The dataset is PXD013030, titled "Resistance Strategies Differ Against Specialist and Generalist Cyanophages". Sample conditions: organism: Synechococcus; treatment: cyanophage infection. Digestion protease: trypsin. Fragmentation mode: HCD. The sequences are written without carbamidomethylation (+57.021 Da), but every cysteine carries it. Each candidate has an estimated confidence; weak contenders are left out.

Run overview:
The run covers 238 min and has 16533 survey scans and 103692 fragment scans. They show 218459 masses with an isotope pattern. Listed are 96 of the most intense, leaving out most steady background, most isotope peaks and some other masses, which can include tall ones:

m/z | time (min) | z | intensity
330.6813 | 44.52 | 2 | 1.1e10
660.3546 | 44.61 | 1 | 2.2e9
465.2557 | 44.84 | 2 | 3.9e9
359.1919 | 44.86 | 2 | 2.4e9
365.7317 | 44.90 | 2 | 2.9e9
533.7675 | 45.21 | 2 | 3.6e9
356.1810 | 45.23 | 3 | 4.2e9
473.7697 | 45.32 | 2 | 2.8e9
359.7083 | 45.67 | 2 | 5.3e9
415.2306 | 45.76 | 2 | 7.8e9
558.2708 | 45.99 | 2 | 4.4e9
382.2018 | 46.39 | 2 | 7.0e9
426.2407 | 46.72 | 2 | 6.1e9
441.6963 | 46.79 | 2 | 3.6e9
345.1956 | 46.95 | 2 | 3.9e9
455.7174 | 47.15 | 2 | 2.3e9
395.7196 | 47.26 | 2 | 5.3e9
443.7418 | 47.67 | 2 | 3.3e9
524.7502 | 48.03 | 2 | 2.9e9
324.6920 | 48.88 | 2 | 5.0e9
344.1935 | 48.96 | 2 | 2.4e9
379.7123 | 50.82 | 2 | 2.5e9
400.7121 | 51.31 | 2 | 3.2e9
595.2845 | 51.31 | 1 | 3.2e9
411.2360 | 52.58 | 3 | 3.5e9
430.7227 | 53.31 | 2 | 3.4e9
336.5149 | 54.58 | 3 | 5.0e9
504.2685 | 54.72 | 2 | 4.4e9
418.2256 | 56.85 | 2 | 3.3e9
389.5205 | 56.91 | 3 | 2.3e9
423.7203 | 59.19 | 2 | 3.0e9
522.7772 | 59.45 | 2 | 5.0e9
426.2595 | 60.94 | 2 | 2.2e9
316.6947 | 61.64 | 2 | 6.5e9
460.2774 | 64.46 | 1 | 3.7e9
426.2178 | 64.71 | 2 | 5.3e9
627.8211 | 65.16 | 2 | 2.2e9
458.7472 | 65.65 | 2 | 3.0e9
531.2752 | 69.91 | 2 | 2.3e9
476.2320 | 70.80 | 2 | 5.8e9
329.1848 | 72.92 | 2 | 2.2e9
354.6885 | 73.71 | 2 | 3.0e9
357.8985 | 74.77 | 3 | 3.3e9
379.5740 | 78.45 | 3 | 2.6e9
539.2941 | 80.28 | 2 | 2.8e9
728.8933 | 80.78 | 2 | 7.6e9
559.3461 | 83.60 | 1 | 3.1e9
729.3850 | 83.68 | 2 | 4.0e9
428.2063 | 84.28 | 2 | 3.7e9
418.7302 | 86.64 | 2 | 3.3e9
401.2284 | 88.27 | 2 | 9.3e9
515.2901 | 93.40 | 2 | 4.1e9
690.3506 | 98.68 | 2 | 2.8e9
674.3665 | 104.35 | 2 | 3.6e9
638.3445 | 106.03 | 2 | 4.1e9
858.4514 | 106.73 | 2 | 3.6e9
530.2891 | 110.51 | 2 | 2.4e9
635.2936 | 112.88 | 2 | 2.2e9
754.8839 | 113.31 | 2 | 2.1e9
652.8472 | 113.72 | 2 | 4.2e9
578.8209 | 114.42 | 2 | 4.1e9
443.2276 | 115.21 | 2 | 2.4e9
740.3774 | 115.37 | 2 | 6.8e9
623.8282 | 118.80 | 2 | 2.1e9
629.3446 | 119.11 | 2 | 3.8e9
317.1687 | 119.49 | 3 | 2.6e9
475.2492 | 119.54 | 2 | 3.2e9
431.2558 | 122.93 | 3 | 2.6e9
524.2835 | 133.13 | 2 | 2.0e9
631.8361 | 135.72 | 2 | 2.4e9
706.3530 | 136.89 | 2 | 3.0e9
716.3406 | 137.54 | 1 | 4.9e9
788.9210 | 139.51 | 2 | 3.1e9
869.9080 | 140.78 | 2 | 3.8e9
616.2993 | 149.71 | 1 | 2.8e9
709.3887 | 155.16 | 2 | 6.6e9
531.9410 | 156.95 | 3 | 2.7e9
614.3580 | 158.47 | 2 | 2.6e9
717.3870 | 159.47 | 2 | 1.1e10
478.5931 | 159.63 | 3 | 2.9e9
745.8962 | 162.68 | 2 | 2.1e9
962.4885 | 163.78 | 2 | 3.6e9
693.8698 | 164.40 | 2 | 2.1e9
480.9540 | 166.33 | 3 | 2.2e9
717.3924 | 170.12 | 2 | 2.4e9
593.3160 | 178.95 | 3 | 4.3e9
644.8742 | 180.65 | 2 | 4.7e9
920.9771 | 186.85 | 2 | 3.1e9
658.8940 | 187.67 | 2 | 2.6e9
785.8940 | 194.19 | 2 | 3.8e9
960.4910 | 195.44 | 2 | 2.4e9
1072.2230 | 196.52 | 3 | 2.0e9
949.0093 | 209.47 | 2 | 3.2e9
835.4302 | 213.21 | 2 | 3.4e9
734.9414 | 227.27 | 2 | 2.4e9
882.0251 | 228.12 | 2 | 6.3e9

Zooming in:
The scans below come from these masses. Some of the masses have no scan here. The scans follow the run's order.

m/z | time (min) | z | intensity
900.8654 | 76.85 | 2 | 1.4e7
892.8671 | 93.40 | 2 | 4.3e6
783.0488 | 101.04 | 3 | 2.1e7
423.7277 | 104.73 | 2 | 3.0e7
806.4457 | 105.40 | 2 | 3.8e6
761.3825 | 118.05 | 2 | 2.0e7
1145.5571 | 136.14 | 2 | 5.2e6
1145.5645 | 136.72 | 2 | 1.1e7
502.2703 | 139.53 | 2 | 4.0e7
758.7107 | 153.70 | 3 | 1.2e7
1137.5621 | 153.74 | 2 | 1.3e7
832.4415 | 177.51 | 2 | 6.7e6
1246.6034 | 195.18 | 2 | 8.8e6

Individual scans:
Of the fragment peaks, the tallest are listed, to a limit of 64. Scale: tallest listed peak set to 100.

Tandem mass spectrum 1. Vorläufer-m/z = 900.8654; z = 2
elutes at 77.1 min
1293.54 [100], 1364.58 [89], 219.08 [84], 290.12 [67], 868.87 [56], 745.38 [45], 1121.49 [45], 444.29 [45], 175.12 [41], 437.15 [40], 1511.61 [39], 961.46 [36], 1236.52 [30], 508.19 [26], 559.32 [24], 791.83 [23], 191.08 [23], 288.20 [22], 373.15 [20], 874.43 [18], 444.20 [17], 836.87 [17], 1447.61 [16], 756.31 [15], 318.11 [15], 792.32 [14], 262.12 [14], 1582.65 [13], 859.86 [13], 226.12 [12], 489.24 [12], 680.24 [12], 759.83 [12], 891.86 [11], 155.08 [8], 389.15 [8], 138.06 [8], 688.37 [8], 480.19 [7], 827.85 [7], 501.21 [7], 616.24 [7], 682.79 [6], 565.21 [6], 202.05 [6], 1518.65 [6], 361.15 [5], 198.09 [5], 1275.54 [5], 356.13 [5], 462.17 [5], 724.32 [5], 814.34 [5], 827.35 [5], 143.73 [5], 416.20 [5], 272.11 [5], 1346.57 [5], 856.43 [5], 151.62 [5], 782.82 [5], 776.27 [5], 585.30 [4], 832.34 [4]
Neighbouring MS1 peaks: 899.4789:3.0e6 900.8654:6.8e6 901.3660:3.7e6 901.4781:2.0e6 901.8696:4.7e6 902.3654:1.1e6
Potential peptides:
1. M[Oxidation]AAM[Oxidation]AGDCSEGEDGVIR | near certain, 99%
Peak labels: y12+ 1293.54; y13+ 1364.58; b2+ 219.08; b3+ 290.12; precursor-CH4SO++ 868.87; y7+ 745.38; y10+ 1121.49; y4+ 444.29; y1+ 175.12; b4+ 437.15; y14+ 1511.61; y9+ 961.46; y11+ 1236.52; b5+ 508.19; y5+ 559.32; y15++ 791.83; a2+ 191.08; y2+ 288.20; b4-CH4SO+ 373.15; y8+ 874.43; y14-CH4SO+ 1447.61; y14++ 756.31; a3+ 262.12; y15+ 1582.65; b3-CH4SO+ 226.12; b7+ 680.24; y15-CH4SO++ 759.83; precursor-H2O++ 891.86; b2-CH4SO+ 155.08; y6+ 688.37; a5+ 480.19; y16++ iso1 827.85; b6-CH4SO+ 501.21; b7-CH4SO+ 616.24; y13++ 682.79; b6+ 565.21; y15-CH4SO+ 1518.65; internal-AAM[Oxidation]A 361.15; y12-H2O+ 1275.54; y14-CH4SO++ 724.32; y16++ 827.35; b3-H2O+ 272.11; y13-H2O+ 1346.57; y15-H2O++ 782.82; b8-CH4SO+ 776.27

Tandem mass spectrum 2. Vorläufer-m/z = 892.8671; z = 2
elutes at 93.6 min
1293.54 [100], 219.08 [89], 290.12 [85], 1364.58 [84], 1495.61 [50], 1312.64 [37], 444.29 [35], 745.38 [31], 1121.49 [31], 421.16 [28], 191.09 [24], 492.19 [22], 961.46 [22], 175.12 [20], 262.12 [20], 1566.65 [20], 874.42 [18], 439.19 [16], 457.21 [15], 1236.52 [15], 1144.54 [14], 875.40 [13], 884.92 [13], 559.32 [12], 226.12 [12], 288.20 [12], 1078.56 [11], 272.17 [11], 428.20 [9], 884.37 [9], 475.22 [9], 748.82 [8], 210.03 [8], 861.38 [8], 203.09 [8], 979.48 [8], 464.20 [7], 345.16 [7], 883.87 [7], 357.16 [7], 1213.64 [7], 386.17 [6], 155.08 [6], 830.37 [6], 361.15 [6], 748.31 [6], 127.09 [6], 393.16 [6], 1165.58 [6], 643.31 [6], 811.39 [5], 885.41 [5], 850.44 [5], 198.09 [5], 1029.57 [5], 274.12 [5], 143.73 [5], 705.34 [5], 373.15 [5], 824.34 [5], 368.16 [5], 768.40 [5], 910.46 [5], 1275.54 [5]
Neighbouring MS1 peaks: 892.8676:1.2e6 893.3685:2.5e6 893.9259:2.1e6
Relative to scan 1, this peptide measures about 16.00 Da lighter. The peaks in common include that scan's y5+, y7+, y8+, y9+, y10+, y11+, y12+ and y13+. Moved by the same mass, divided by the ion's charge: scan 1's b4+ to 421.16, b5+ to 492.19, y14+ to 1495.61, y14++ to 748.31, y15+ to 1566.65.
Potential peptides:
1. M[Oxidation]AAMAGDCSEGEDGVIR | near certain, 99%
Peak labels: y12+ 1293.54; b2+ 219.08; b3+ 290.12; y13+ 1364.58; y14+ 1495.61; y4+ 444.29; y7+ 745.38; y10+ 1121.49; b4+ 421.16; a2+ 191.09; b5+ 492.19; y9+ 961.46; y1+ 175.12; a3+ 262.12; y15+ 1566.65; y8+ 874.42; y11+ 1236.52; y5+ 559.32; b3-CH4SO+ 226.12; y2+ 288.20; b5-CH4SO+ 428.20; y14++ iso1 748.82; internal-AM 203.09; a5+ 464.20; internal-AAMA 345.16; b4-CH4SO+ 357.16; b2-CH4SO+ 155.08; y14++ 748.31; a4+ 393.16; internal-AAM 274.12

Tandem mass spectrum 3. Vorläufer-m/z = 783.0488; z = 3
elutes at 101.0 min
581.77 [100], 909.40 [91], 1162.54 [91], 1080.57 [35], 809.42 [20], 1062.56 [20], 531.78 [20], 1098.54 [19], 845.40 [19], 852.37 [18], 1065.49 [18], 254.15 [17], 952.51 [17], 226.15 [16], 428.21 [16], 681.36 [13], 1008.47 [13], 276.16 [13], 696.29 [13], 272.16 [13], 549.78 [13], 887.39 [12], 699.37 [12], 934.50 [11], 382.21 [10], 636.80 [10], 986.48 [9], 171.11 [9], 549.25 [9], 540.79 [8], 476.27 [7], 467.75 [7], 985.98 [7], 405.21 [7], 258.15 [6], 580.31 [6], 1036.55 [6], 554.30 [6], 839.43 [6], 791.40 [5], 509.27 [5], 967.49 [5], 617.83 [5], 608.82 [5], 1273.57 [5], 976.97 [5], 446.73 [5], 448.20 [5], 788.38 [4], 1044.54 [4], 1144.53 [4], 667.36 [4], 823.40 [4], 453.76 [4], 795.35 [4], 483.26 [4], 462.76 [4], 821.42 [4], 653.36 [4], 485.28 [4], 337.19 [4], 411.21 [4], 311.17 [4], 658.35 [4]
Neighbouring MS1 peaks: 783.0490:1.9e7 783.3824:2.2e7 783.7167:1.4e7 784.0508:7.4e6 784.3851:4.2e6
Potential peptides: unassigned

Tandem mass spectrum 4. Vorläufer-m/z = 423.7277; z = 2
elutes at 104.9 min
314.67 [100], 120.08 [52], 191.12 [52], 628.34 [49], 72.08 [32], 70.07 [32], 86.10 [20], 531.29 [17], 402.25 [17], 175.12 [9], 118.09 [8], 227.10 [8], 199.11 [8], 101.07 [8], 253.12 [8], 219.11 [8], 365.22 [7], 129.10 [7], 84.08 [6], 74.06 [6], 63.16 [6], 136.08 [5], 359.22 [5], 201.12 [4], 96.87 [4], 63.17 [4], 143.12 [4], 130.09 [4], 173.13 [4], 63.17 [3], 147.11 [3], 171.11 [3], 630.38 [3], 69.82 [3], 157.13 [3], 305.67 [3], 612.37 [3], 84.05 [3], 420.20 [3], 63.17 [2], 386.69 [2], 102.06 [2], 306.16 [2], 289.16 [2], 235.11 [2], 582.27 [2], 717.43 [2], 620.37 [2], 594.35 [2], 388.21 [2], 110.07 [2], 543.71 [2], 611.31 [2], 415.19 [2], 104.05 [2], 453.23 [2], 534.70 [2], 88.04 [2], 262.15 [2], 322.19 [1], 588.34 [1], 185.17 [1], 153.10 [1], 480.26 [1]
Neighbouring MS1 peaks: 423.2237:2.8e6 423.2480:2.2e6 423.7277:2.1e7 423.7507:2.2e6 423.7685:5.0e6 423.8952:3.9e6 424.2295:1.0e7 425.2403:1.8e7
Potential peptides:
1. AFPELNR | near certain, 99%
Peak labels: y5++ 314.67; Imm-F 120.08; a2+ 191.12; y5+ 628.34; Imm-P 70.07; Imm-L/I 86.10; y4+ 531.29; y3+ 402.25; y1+ 175.12; internal-PE 227.10; internal-PE-CO 199.11; b2+ 219.11; y5-H2O++ 305.67; Imm-E-H2O 84.05; Imm-E 102.06; y5-NH3++ 306.16; y2+ 289.16; y6++ 388.21; y5-NH3+ 611.31

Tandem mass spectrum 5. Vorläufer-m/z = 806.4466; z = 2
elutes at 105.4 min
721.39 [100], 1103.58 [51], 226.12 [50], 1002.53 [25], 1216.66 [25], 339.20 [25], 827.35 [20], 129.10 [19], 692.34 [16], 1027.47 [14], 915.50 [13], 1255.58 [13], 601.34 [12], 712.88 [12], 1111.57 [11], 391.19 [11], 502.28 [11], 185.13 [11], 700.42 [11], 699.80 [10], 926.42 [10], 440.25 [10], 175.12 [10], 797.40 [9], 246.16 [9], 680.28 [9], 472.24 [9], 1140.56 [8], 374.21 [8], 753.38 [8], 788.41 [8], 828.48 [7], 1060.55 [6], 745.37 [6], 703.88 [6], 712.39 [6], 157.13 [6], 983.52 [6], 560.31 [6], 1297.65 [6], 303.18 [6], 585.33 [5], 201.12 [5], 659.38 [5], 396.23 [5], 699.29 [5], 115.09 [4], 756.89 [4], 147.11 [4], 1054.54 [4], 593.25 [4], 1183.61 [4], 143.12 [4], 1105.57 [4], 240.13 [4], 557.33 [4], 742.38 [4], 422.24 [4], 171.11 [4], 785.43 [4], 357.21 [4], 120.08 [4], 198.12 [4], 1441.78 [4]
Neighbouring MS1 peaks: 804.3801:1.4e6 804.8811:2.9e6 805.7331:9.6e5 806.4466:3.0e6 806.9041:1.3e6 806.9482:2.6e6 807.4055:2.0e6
Potential peptides:
1. VAPQITSSQVVQAGAR | near certain, 99%
Peak labels: y14++ 721.39; y11+ 1103.58; internal-PQ 226.12; y10+ 1002.53; y12+ 1216.66; internal-PQI 339.20; y9+ 915.50; y6+ 601.34; y14-NH3++ 712.88; y5+ 502.28; y7+ 700.42; internal-PQIT 440.25; y1+ 175.12; y2+ 246.16; y4+ 374.21; y14-H2O++ 712.39; y3+ 303.18; b4+ 396.23; a2+ 143.12; b2+ 171.11; internal-PQ-CO 198.12; y14+ 1441.78

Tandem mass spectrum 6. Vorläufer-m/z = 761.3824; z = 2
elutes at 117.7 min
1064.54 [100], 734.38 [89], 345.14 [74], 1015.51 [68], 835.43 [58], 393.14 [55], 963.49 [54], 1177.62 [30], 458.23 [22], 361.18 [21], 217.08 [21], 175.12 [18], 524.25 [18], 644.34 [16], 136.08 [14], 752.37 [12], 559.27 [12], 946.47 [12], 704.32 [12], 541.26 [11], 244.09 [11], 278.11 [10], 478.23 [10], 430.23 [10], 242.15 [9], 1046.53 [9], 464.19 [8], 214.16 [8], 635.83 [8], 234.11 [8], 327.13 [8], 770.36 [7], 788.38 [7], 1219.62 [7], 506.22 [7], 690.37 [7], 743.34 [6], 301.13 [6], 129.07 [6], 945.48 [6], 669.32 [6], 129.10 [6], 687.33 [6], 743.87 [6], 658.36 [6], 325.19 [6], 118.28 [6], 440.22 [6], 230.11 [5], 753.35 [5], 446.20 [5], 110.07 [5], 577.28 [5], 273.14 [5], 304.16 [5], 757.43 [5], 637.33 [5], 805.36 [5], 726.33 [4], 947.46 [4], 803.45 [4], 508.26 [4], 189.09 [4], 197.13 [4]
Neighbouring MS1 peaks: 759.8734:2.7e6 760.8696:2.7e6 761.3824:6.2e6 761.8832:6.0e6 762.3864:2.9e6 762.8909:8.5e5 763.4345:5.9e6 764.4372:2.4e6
Potential peptides:
1. TDQLTQTPLYGER | near certain, 99%
Peak labels: y9+ 1064.54; y6+ 734.38; b3+ 345.14; y7+ 835.43; y8+ 963.49; y10+ 1177.62; b4+ 458.23; y3+ 361.18; b2+ 217.08; y1+ 175.12; y4+ 524.25; y11-H2O++ 644.34; Imm-Y 136.08; precursor-H2O++ 752.37; b5+ 559.27; y8-NH3+ 946.47; b5-H2O+ 541.26; internal-DQ 244.09; a4+ 430.23; internal-QL 242.15; y9-H2O+ 1046.53; internal-QL-CO 214.16; b3-H2O+ 327.13; b7-H2O+ 770.36; b7+ 788.38; y8-H2O+ 945.48; b6-H2O+ 669.32; b6+ 687.33; b4-H2O+ 440.22; internal-TQ 230.11; y2+ 304.16; y5+ 637.33; a2+ 189.09
Likely also present: YNDIPLTPSESER (2+), giving b2+ 278.11; b3+ 393.14; b4+ 506.22; y6+ 704.32; y9+ 1015.51

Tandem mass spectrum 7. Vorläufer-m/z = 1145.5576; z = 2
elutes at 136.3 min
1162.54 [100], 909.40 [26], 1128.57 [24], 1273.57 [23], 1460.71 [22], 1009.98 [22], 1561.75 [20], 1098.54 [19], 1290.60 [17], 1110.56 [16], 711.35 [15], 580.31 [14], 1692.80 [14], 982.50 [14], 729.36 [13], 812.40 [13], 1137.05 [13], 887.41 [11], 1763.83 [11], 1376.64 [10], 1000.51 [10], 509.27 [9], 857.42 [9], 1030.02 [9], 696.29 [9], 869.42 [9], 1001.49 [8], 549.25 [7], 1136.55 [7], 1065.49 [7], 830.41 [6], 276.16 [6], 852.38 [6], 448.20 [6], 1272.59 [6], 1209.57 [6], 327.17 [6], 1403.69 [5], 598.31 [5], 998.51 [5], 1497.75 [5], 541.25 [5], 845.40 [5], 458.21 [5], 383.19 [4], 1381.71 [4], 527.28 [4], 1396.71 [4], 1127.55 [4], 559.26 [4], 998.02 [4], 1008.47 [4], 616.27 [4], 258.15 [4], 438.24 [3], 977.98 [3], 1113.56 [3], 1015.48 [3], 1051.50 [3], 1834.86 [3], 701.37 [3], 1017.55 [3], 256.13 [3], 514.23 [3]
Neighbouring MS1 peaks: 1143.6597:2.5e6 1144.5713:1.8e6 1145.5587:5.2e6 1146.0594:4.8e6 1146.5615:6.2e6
Potential peptides:
1. LGTPSAAMTGIQPGVGGVM[Oxidation]TGDEK | near certain, 99%
Peak labels: y12+ 1162.54; y9+ 909.40; b12+ 1128.57; y13-NH3+ 1273.57; y15+ 1460.71; y21++ 1009.98; y16+ 1561.75; y12-CH4SO+ 1098.54; y13+ 1290.60; b12-H2O+ 1110.56; b8-H2O+ 711.35; b7-H2O+ 580.31; y17+ 1692.80; b11-H2O+ 982.50; b8+ 729.36; b9-H2O+ 812.40; precursor-NH3++ 1137.05; y18+ 1763.83; b11+ 1000.51; b6-H2O+ 509.27; y6+ 696.29; b10-H2O+ 869.42; y11-CH4SO+ 1001.49; y5+ 549.25; precursor-H2O++ 1136.55; y11+ 1065.49; b9+ 830.41; y2+ 276.16; y8+ 852.38; y4+ 448.20; y13-H2O+ 1272.59; internal-PSAA 327.17; y14+ 1403.69; b7+ 598.31; y16-CH4SO+ 1497.75; y9-CH4SO+ 845.40; internal-PSAAM 458.21; b15+ 1381.71; b6+ 527.28; y15-CH4SO+ 1396.71; internal-PSAAMT 559.26; y10+ 1008.47; y2-H2O+ 258.15; b5-H2O+ 438.24; y21-CH4SO++ 977.98; precursor-CH4SO++ 1113.56; y22-H2O++ 1051.50; y19+ 1834.86; a8+ 701.37; internal-GTP 256.13

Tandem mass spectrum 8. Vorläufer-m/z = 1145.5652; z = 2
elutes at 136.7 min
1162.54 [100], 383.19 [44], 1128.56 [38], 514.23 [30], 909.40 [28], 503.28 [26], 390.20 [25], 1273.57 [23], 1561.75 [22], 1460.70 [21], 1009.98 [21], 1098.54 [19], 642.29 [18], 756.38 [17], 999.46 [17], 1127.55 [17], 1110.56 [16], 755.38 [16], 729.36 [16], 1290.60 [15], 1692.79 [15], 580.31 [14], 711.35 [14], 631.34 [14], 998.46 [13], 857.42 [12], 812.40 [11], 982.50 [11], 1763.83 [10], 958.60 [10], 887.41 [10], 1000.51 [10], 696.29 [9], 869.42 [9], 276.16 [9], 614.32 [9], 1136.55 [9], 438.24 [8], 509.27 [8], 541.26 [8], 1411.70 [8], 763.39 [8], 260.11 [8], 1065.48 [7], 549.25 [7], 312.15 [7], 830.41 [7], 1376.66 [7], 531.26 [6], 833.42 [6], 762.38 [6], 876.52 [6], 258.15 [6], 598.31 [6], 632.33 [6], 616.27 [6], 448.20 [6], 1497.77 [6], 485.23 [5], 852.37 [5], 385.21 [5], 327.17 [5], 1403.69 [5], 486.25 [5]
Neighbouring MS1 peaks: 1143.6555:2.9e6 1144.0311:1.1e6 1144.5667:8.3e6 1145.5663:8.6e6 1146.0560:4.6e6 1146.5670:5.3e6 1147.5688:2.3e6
The same precursor as scan 7 and at about the same time. Recurring here: scan 7's y12+, y13+, y14+, y15+, y16+, y17+, y18+ and y21++.
Potential peptides:
1. LGTPSAAMTGIQPGVGGVM[Oxidation]TGDEK | very likely, 90%
Peak labels: y12+ 1162.54; y9+ 909.40; y13-NH3+ 1273.57; y16+ 1561.75; y15+ 1460.70; y21++ 1009.98; y12-CH4SO+ 1098.54; b12-H2O+ 1110.56; b8+ 729.36; y13+ 1290.60; y17+ 1692.79; b7-H2O+ 580.31; b8-H2O+ 711.35; b9-H2O+ 812.40; b11-H2O+ 982.50; y18+ 1763.83; b11+ 1000.51; y6+ 696.29; b10-H2O+ 869.42; y2+ 276.16; precursor-H2O++ 1136.55; b5-H2O+ 438.24; b6-H2O+ 509.27; y11+ 1065.48; y5+ 549.25; b9+ 830.41; y2-H2O+ 258.15; b7+ 598.31; y4+ 448.20; y8+ 852.37; internal-PSAA 327.17; y14+ 1403.69

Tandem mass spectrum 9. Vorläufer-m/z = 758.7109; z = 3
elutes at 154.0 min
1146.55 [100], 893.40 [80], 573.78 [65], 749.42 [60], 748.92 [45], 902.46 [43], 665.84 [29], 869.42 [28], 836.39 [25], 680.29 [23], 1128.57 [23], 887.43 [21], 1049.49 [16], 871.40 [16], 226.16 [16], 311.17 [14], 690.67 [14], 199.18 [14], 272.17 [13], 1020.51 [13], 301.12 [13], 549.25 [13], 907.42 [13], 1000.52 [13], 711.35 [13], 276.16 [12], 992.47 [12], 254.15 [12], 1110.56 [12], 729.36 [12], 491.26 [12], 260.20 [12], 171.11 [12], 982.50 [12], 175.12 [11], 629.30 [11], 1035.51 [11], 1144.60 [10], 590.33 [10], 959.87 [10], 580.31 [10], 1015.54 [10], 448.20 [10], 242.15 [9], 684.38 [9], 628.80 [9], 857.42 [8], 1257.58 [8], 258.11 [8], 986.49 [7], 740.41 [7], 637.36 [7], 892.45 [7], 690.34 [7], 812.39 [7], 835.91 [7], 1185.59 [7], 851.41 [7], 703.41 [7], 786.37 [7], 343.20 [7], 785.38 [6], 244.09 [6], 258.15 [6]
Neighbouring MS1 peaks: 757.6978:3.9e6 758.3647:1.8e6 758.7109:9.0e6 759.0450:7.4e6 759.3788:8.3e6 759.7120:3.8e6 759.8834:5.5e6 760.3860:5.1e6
Compared with scan 7, this peptide measures about 15.99 Da lighter. The peaks in common include scan 7's b8+, b11+, b12+, y2+, y4+ and y5+. Shifted by that mass: scan 7's y6+ to 680.29, y8+ to 836.39, y9+ to 893.40, y10+ to 992.47, y11+ to 1049.49.
Potential peptides:
1. LGTPSAAMTGIQPGVGGVMTGDEK | near certain, 99%
Peak labels: y12+ 1146.55; y9+ 893.40; y12++ 573.78; b10-H2O+ 869.42; y8+ 836.39; y6+ 680.29; b12+ 1128.57; b10+ 887.43; y11+ 1049.49; internal-PGVG 311.17; y5+ 549.25; b11+ 1000.52; b8-H2O+ 711.35; y2+ 276.16; y10+ 992.47; b3-H2O+ 254.15; b12-H2O+ 1110.56; b8+ 729.36; b2+ 171.11; b11-H2O+ 982.50; y13-H2O++ iso1 629.30; b7-H2O+ 580.31; y4+ 448.20; internal-IQ 242.15; y13-H2O++ 628.80; y13-NH3+ 1257.58; b9-H2O+ 812.39; y2-H2O+ 258.15

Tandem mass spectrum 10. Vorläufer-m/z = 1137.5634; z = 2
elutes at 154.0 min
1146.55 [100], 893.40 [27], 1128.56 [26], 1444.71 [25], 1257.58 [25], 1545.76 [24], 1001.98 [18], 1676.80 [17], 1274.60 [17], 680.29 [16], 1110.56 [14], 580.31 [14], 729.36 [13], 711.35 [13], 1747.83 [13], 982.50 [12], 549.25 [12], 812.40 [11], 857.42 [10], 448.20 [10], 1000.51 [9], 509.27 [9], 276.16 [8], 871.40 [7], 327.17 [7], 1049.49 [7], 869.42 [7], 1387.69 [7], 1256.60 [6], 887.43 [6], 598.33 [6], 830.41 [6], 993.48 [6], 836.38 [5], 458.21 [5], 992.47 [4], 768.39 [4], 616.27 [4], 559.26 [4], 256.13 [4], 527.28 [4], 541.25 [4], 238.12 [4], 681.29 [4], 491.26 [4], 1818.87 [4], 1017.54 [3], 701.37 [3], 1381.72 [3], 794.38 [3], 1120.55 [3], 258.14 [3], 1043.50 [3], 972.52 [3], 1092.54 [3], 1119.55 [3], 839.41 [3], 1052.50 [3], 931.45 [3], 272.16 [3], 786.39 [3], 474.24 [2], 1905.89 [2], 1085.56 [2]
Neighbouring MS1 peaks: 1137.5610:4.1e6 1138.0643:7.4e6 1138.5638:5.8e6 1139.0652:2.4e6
The same neutral mass as scan 9, in a different charge state and at about the same time. Shared peaks include that scan's y4+, y5+, y6+, y8+, y9+, y10+, y11+ and y12+.
Potential peptides:
1. LGTPSAAMTGIQPGVGGVMTGDEK | near certain, 99%
Peak labels: y12+ 1146.55; y9+ 893.40; b12+ 1128.56; y15+ 1444.71; y13-NH3+ 1257.58; y16+ 1545.76; y21++ 1001.98; y17+ 1676.80; y13+ 1274.60; y6+ 680.29; b12-H2O+ 1110.56; b7-H2O+ 580.31; b8+ 729.36; b8-H2O+ 711.35; y18+ 1747.83; b11-H2O+ 982.50; y5+ 549.25; b9-H2O+ 812.40; y4+ 448.20; b11+ 1000.51; b6-H2O+ 509.27; y2+ 276.16; internal-PSAA 327.17; y11+ 1049.49; b10-H2O+ 869.42; y14+ 1387.69; y13-H2O+ 1256.60; b10+ 887.43; b9+ 830.41; y21-NH3++ 993.48; y8+ 836.38; internal-PSAAM 458.21; y10+ 992.47; internal-PSAAMT 559.26; internal-GTP 256.13; b6+ 527.28; internal-GTP-H2O 238.12; y19+ 1818.87; a8+ 701.37; b15+ 1381.72; y2-H2O+ 258.14; y22-H2O++ 1043.50; a11+ 972.52; y22++ 1052.50; b3+ 272.16; y20+ 1905.89

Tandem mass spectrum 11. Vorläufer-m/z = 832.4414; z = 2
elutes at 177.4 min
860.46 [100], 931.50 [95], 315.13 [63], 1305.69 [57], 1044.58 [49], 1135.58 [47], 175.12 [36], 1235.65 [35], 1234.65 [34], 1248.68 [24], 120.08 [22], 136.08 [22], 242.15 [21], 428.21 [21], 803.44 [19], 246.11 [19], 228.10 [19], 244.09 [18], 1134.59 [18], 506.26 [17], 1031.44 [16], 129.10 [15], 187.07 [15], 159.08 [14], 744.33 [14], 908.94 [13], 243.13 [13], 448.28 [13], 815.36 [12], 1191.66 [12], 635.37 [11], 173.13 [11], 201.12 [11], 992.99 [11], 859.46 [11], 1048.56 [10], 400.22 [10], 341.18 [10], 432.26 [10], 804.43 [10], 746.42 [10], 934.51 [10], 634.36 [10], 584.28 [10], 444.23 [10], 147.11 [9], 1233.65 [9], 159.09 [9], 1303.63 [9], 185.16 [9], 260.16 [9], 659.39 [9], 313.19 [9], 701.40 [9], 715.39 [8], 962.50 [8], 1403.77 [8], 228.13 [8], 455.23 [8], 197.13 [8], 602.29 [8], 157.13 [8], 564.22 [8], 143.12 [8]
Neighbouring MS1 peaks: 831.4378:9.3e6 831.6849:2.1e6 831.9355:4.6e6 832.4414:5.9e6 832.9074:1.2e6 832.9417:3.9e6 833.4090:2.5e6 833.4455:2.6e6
Potential peptides:
1. SASIGGFLAGGSGGIGSIR | near certain, 99%
Peak labels: y10+ 860.46; y11+ 931.50; y15+ 1305.69; y12+ 1044.58; y1+ 175.12; y14+ 1248.68; Imm-F 120.08; internal-LAG 242.15; y9+ 803.44; b3+ 246.11; b3-H2O+ 228.10; b2+ 159.08; y13+ 1191.66; internal-SI-CO 173.13; internal-SI 201.12; b4-H2O+ 341.18; y4+ 432.26; b9+ 804.43; y8+ 746.42; y7+ 659.39; internal-IGG 228.13; b6-H2O+ 455.23
Likely also present: ADQIVSNADIWSTLK (2+), giving y1+ 147.11; b2+ 187.07; b3+ 315.13; b4+ 428.21; y4+ 448.28; y5+ 634.36; y10+ 1134.59; y11+ 1233.65

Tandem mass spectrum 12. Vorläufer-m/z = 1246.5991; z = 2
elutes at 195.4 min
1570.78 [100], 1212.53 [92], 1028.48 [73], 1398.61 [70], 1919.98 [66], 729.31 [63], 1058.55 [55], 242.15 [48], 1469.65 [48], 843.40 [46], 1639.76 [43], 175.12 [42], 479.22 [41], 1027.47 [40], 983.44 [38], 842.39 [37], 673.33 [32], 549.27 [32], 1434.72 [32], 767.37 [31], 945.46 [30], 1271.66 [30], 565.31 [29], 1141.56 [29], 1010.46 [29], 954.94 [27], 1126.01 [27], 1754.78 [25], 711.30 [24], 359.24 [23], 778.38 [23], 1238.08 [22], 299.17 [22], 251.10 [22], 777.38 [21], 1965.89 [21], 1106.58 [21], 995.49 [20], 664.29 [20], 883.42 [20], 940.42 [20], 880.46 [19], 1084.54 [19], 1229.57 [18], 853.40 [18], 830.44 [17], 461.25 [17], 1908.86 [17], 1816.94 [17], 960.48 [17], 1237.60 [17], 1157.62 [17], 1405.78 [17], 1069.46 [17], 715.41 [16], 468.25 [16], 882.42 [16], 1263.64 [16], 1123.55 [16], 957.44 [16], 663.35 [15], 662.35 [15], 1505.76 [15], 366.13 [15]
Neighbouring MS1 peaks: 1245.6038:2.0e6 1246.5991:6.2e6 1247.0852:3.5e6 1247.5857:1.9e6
Potential peptides:
1. IQLGDGPGN[Deamidated]GLAWGCDLSDQYVR | very likely, 90%
Peak labels: y10+ 1212.53; y11+ 1398.61; b2+ 242.15; y12+ 1469.65; y14+ 1639.76; y1+ 175.12; y18++ 983.44; y6+ 767.37; y4+ 565.31; y17++ 954.94; y21++ 1126.01; y15+ 1754.78; precursor-NH3++ 1238.08; internal-QLG 299.17; y18+ 1965.89; y8+ 995.49; y7+ 880.46; b9+ 853.40; y17+ 1908.86; y20++ 1069.46; b7-H2O+ 663.35

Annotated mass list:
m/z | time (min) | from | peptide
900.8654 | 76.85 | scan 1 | M[Oxidation]AAM[Oxidation]AGDCSEGEDGVIR
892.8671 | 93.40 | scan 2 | M[Oxidation]AAMAGDCSEGEDGVIR
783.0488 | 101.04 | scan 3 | unassigned
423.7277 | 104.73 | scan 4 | AFPELNR
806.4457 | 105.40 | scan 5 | VAPQITSSQVVQAGAR
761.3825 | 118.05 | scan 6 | TDQLTQTPLYGER
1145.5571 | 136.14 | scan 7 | LGTPSAAMTGIQPGVGGVM[Oxidation]TGDEK
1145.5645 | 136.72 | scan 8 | LGTPSAAMTGIQPGVGGVM[Oxidation]TGDEK
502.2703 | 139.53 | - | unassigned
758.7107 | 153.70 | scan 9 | LGTPSAAMTGIQPGVGGVMTGDEK
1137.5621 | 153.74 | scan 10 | LGTPSAAMTGIQPGVGGVMTGDEK
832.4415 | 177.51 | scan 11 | SASIGGFLAGGSGGIGSIR
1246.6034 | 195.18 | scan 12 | IQLGDGPGN[Deamidated]GLAWGCDLSDQYVR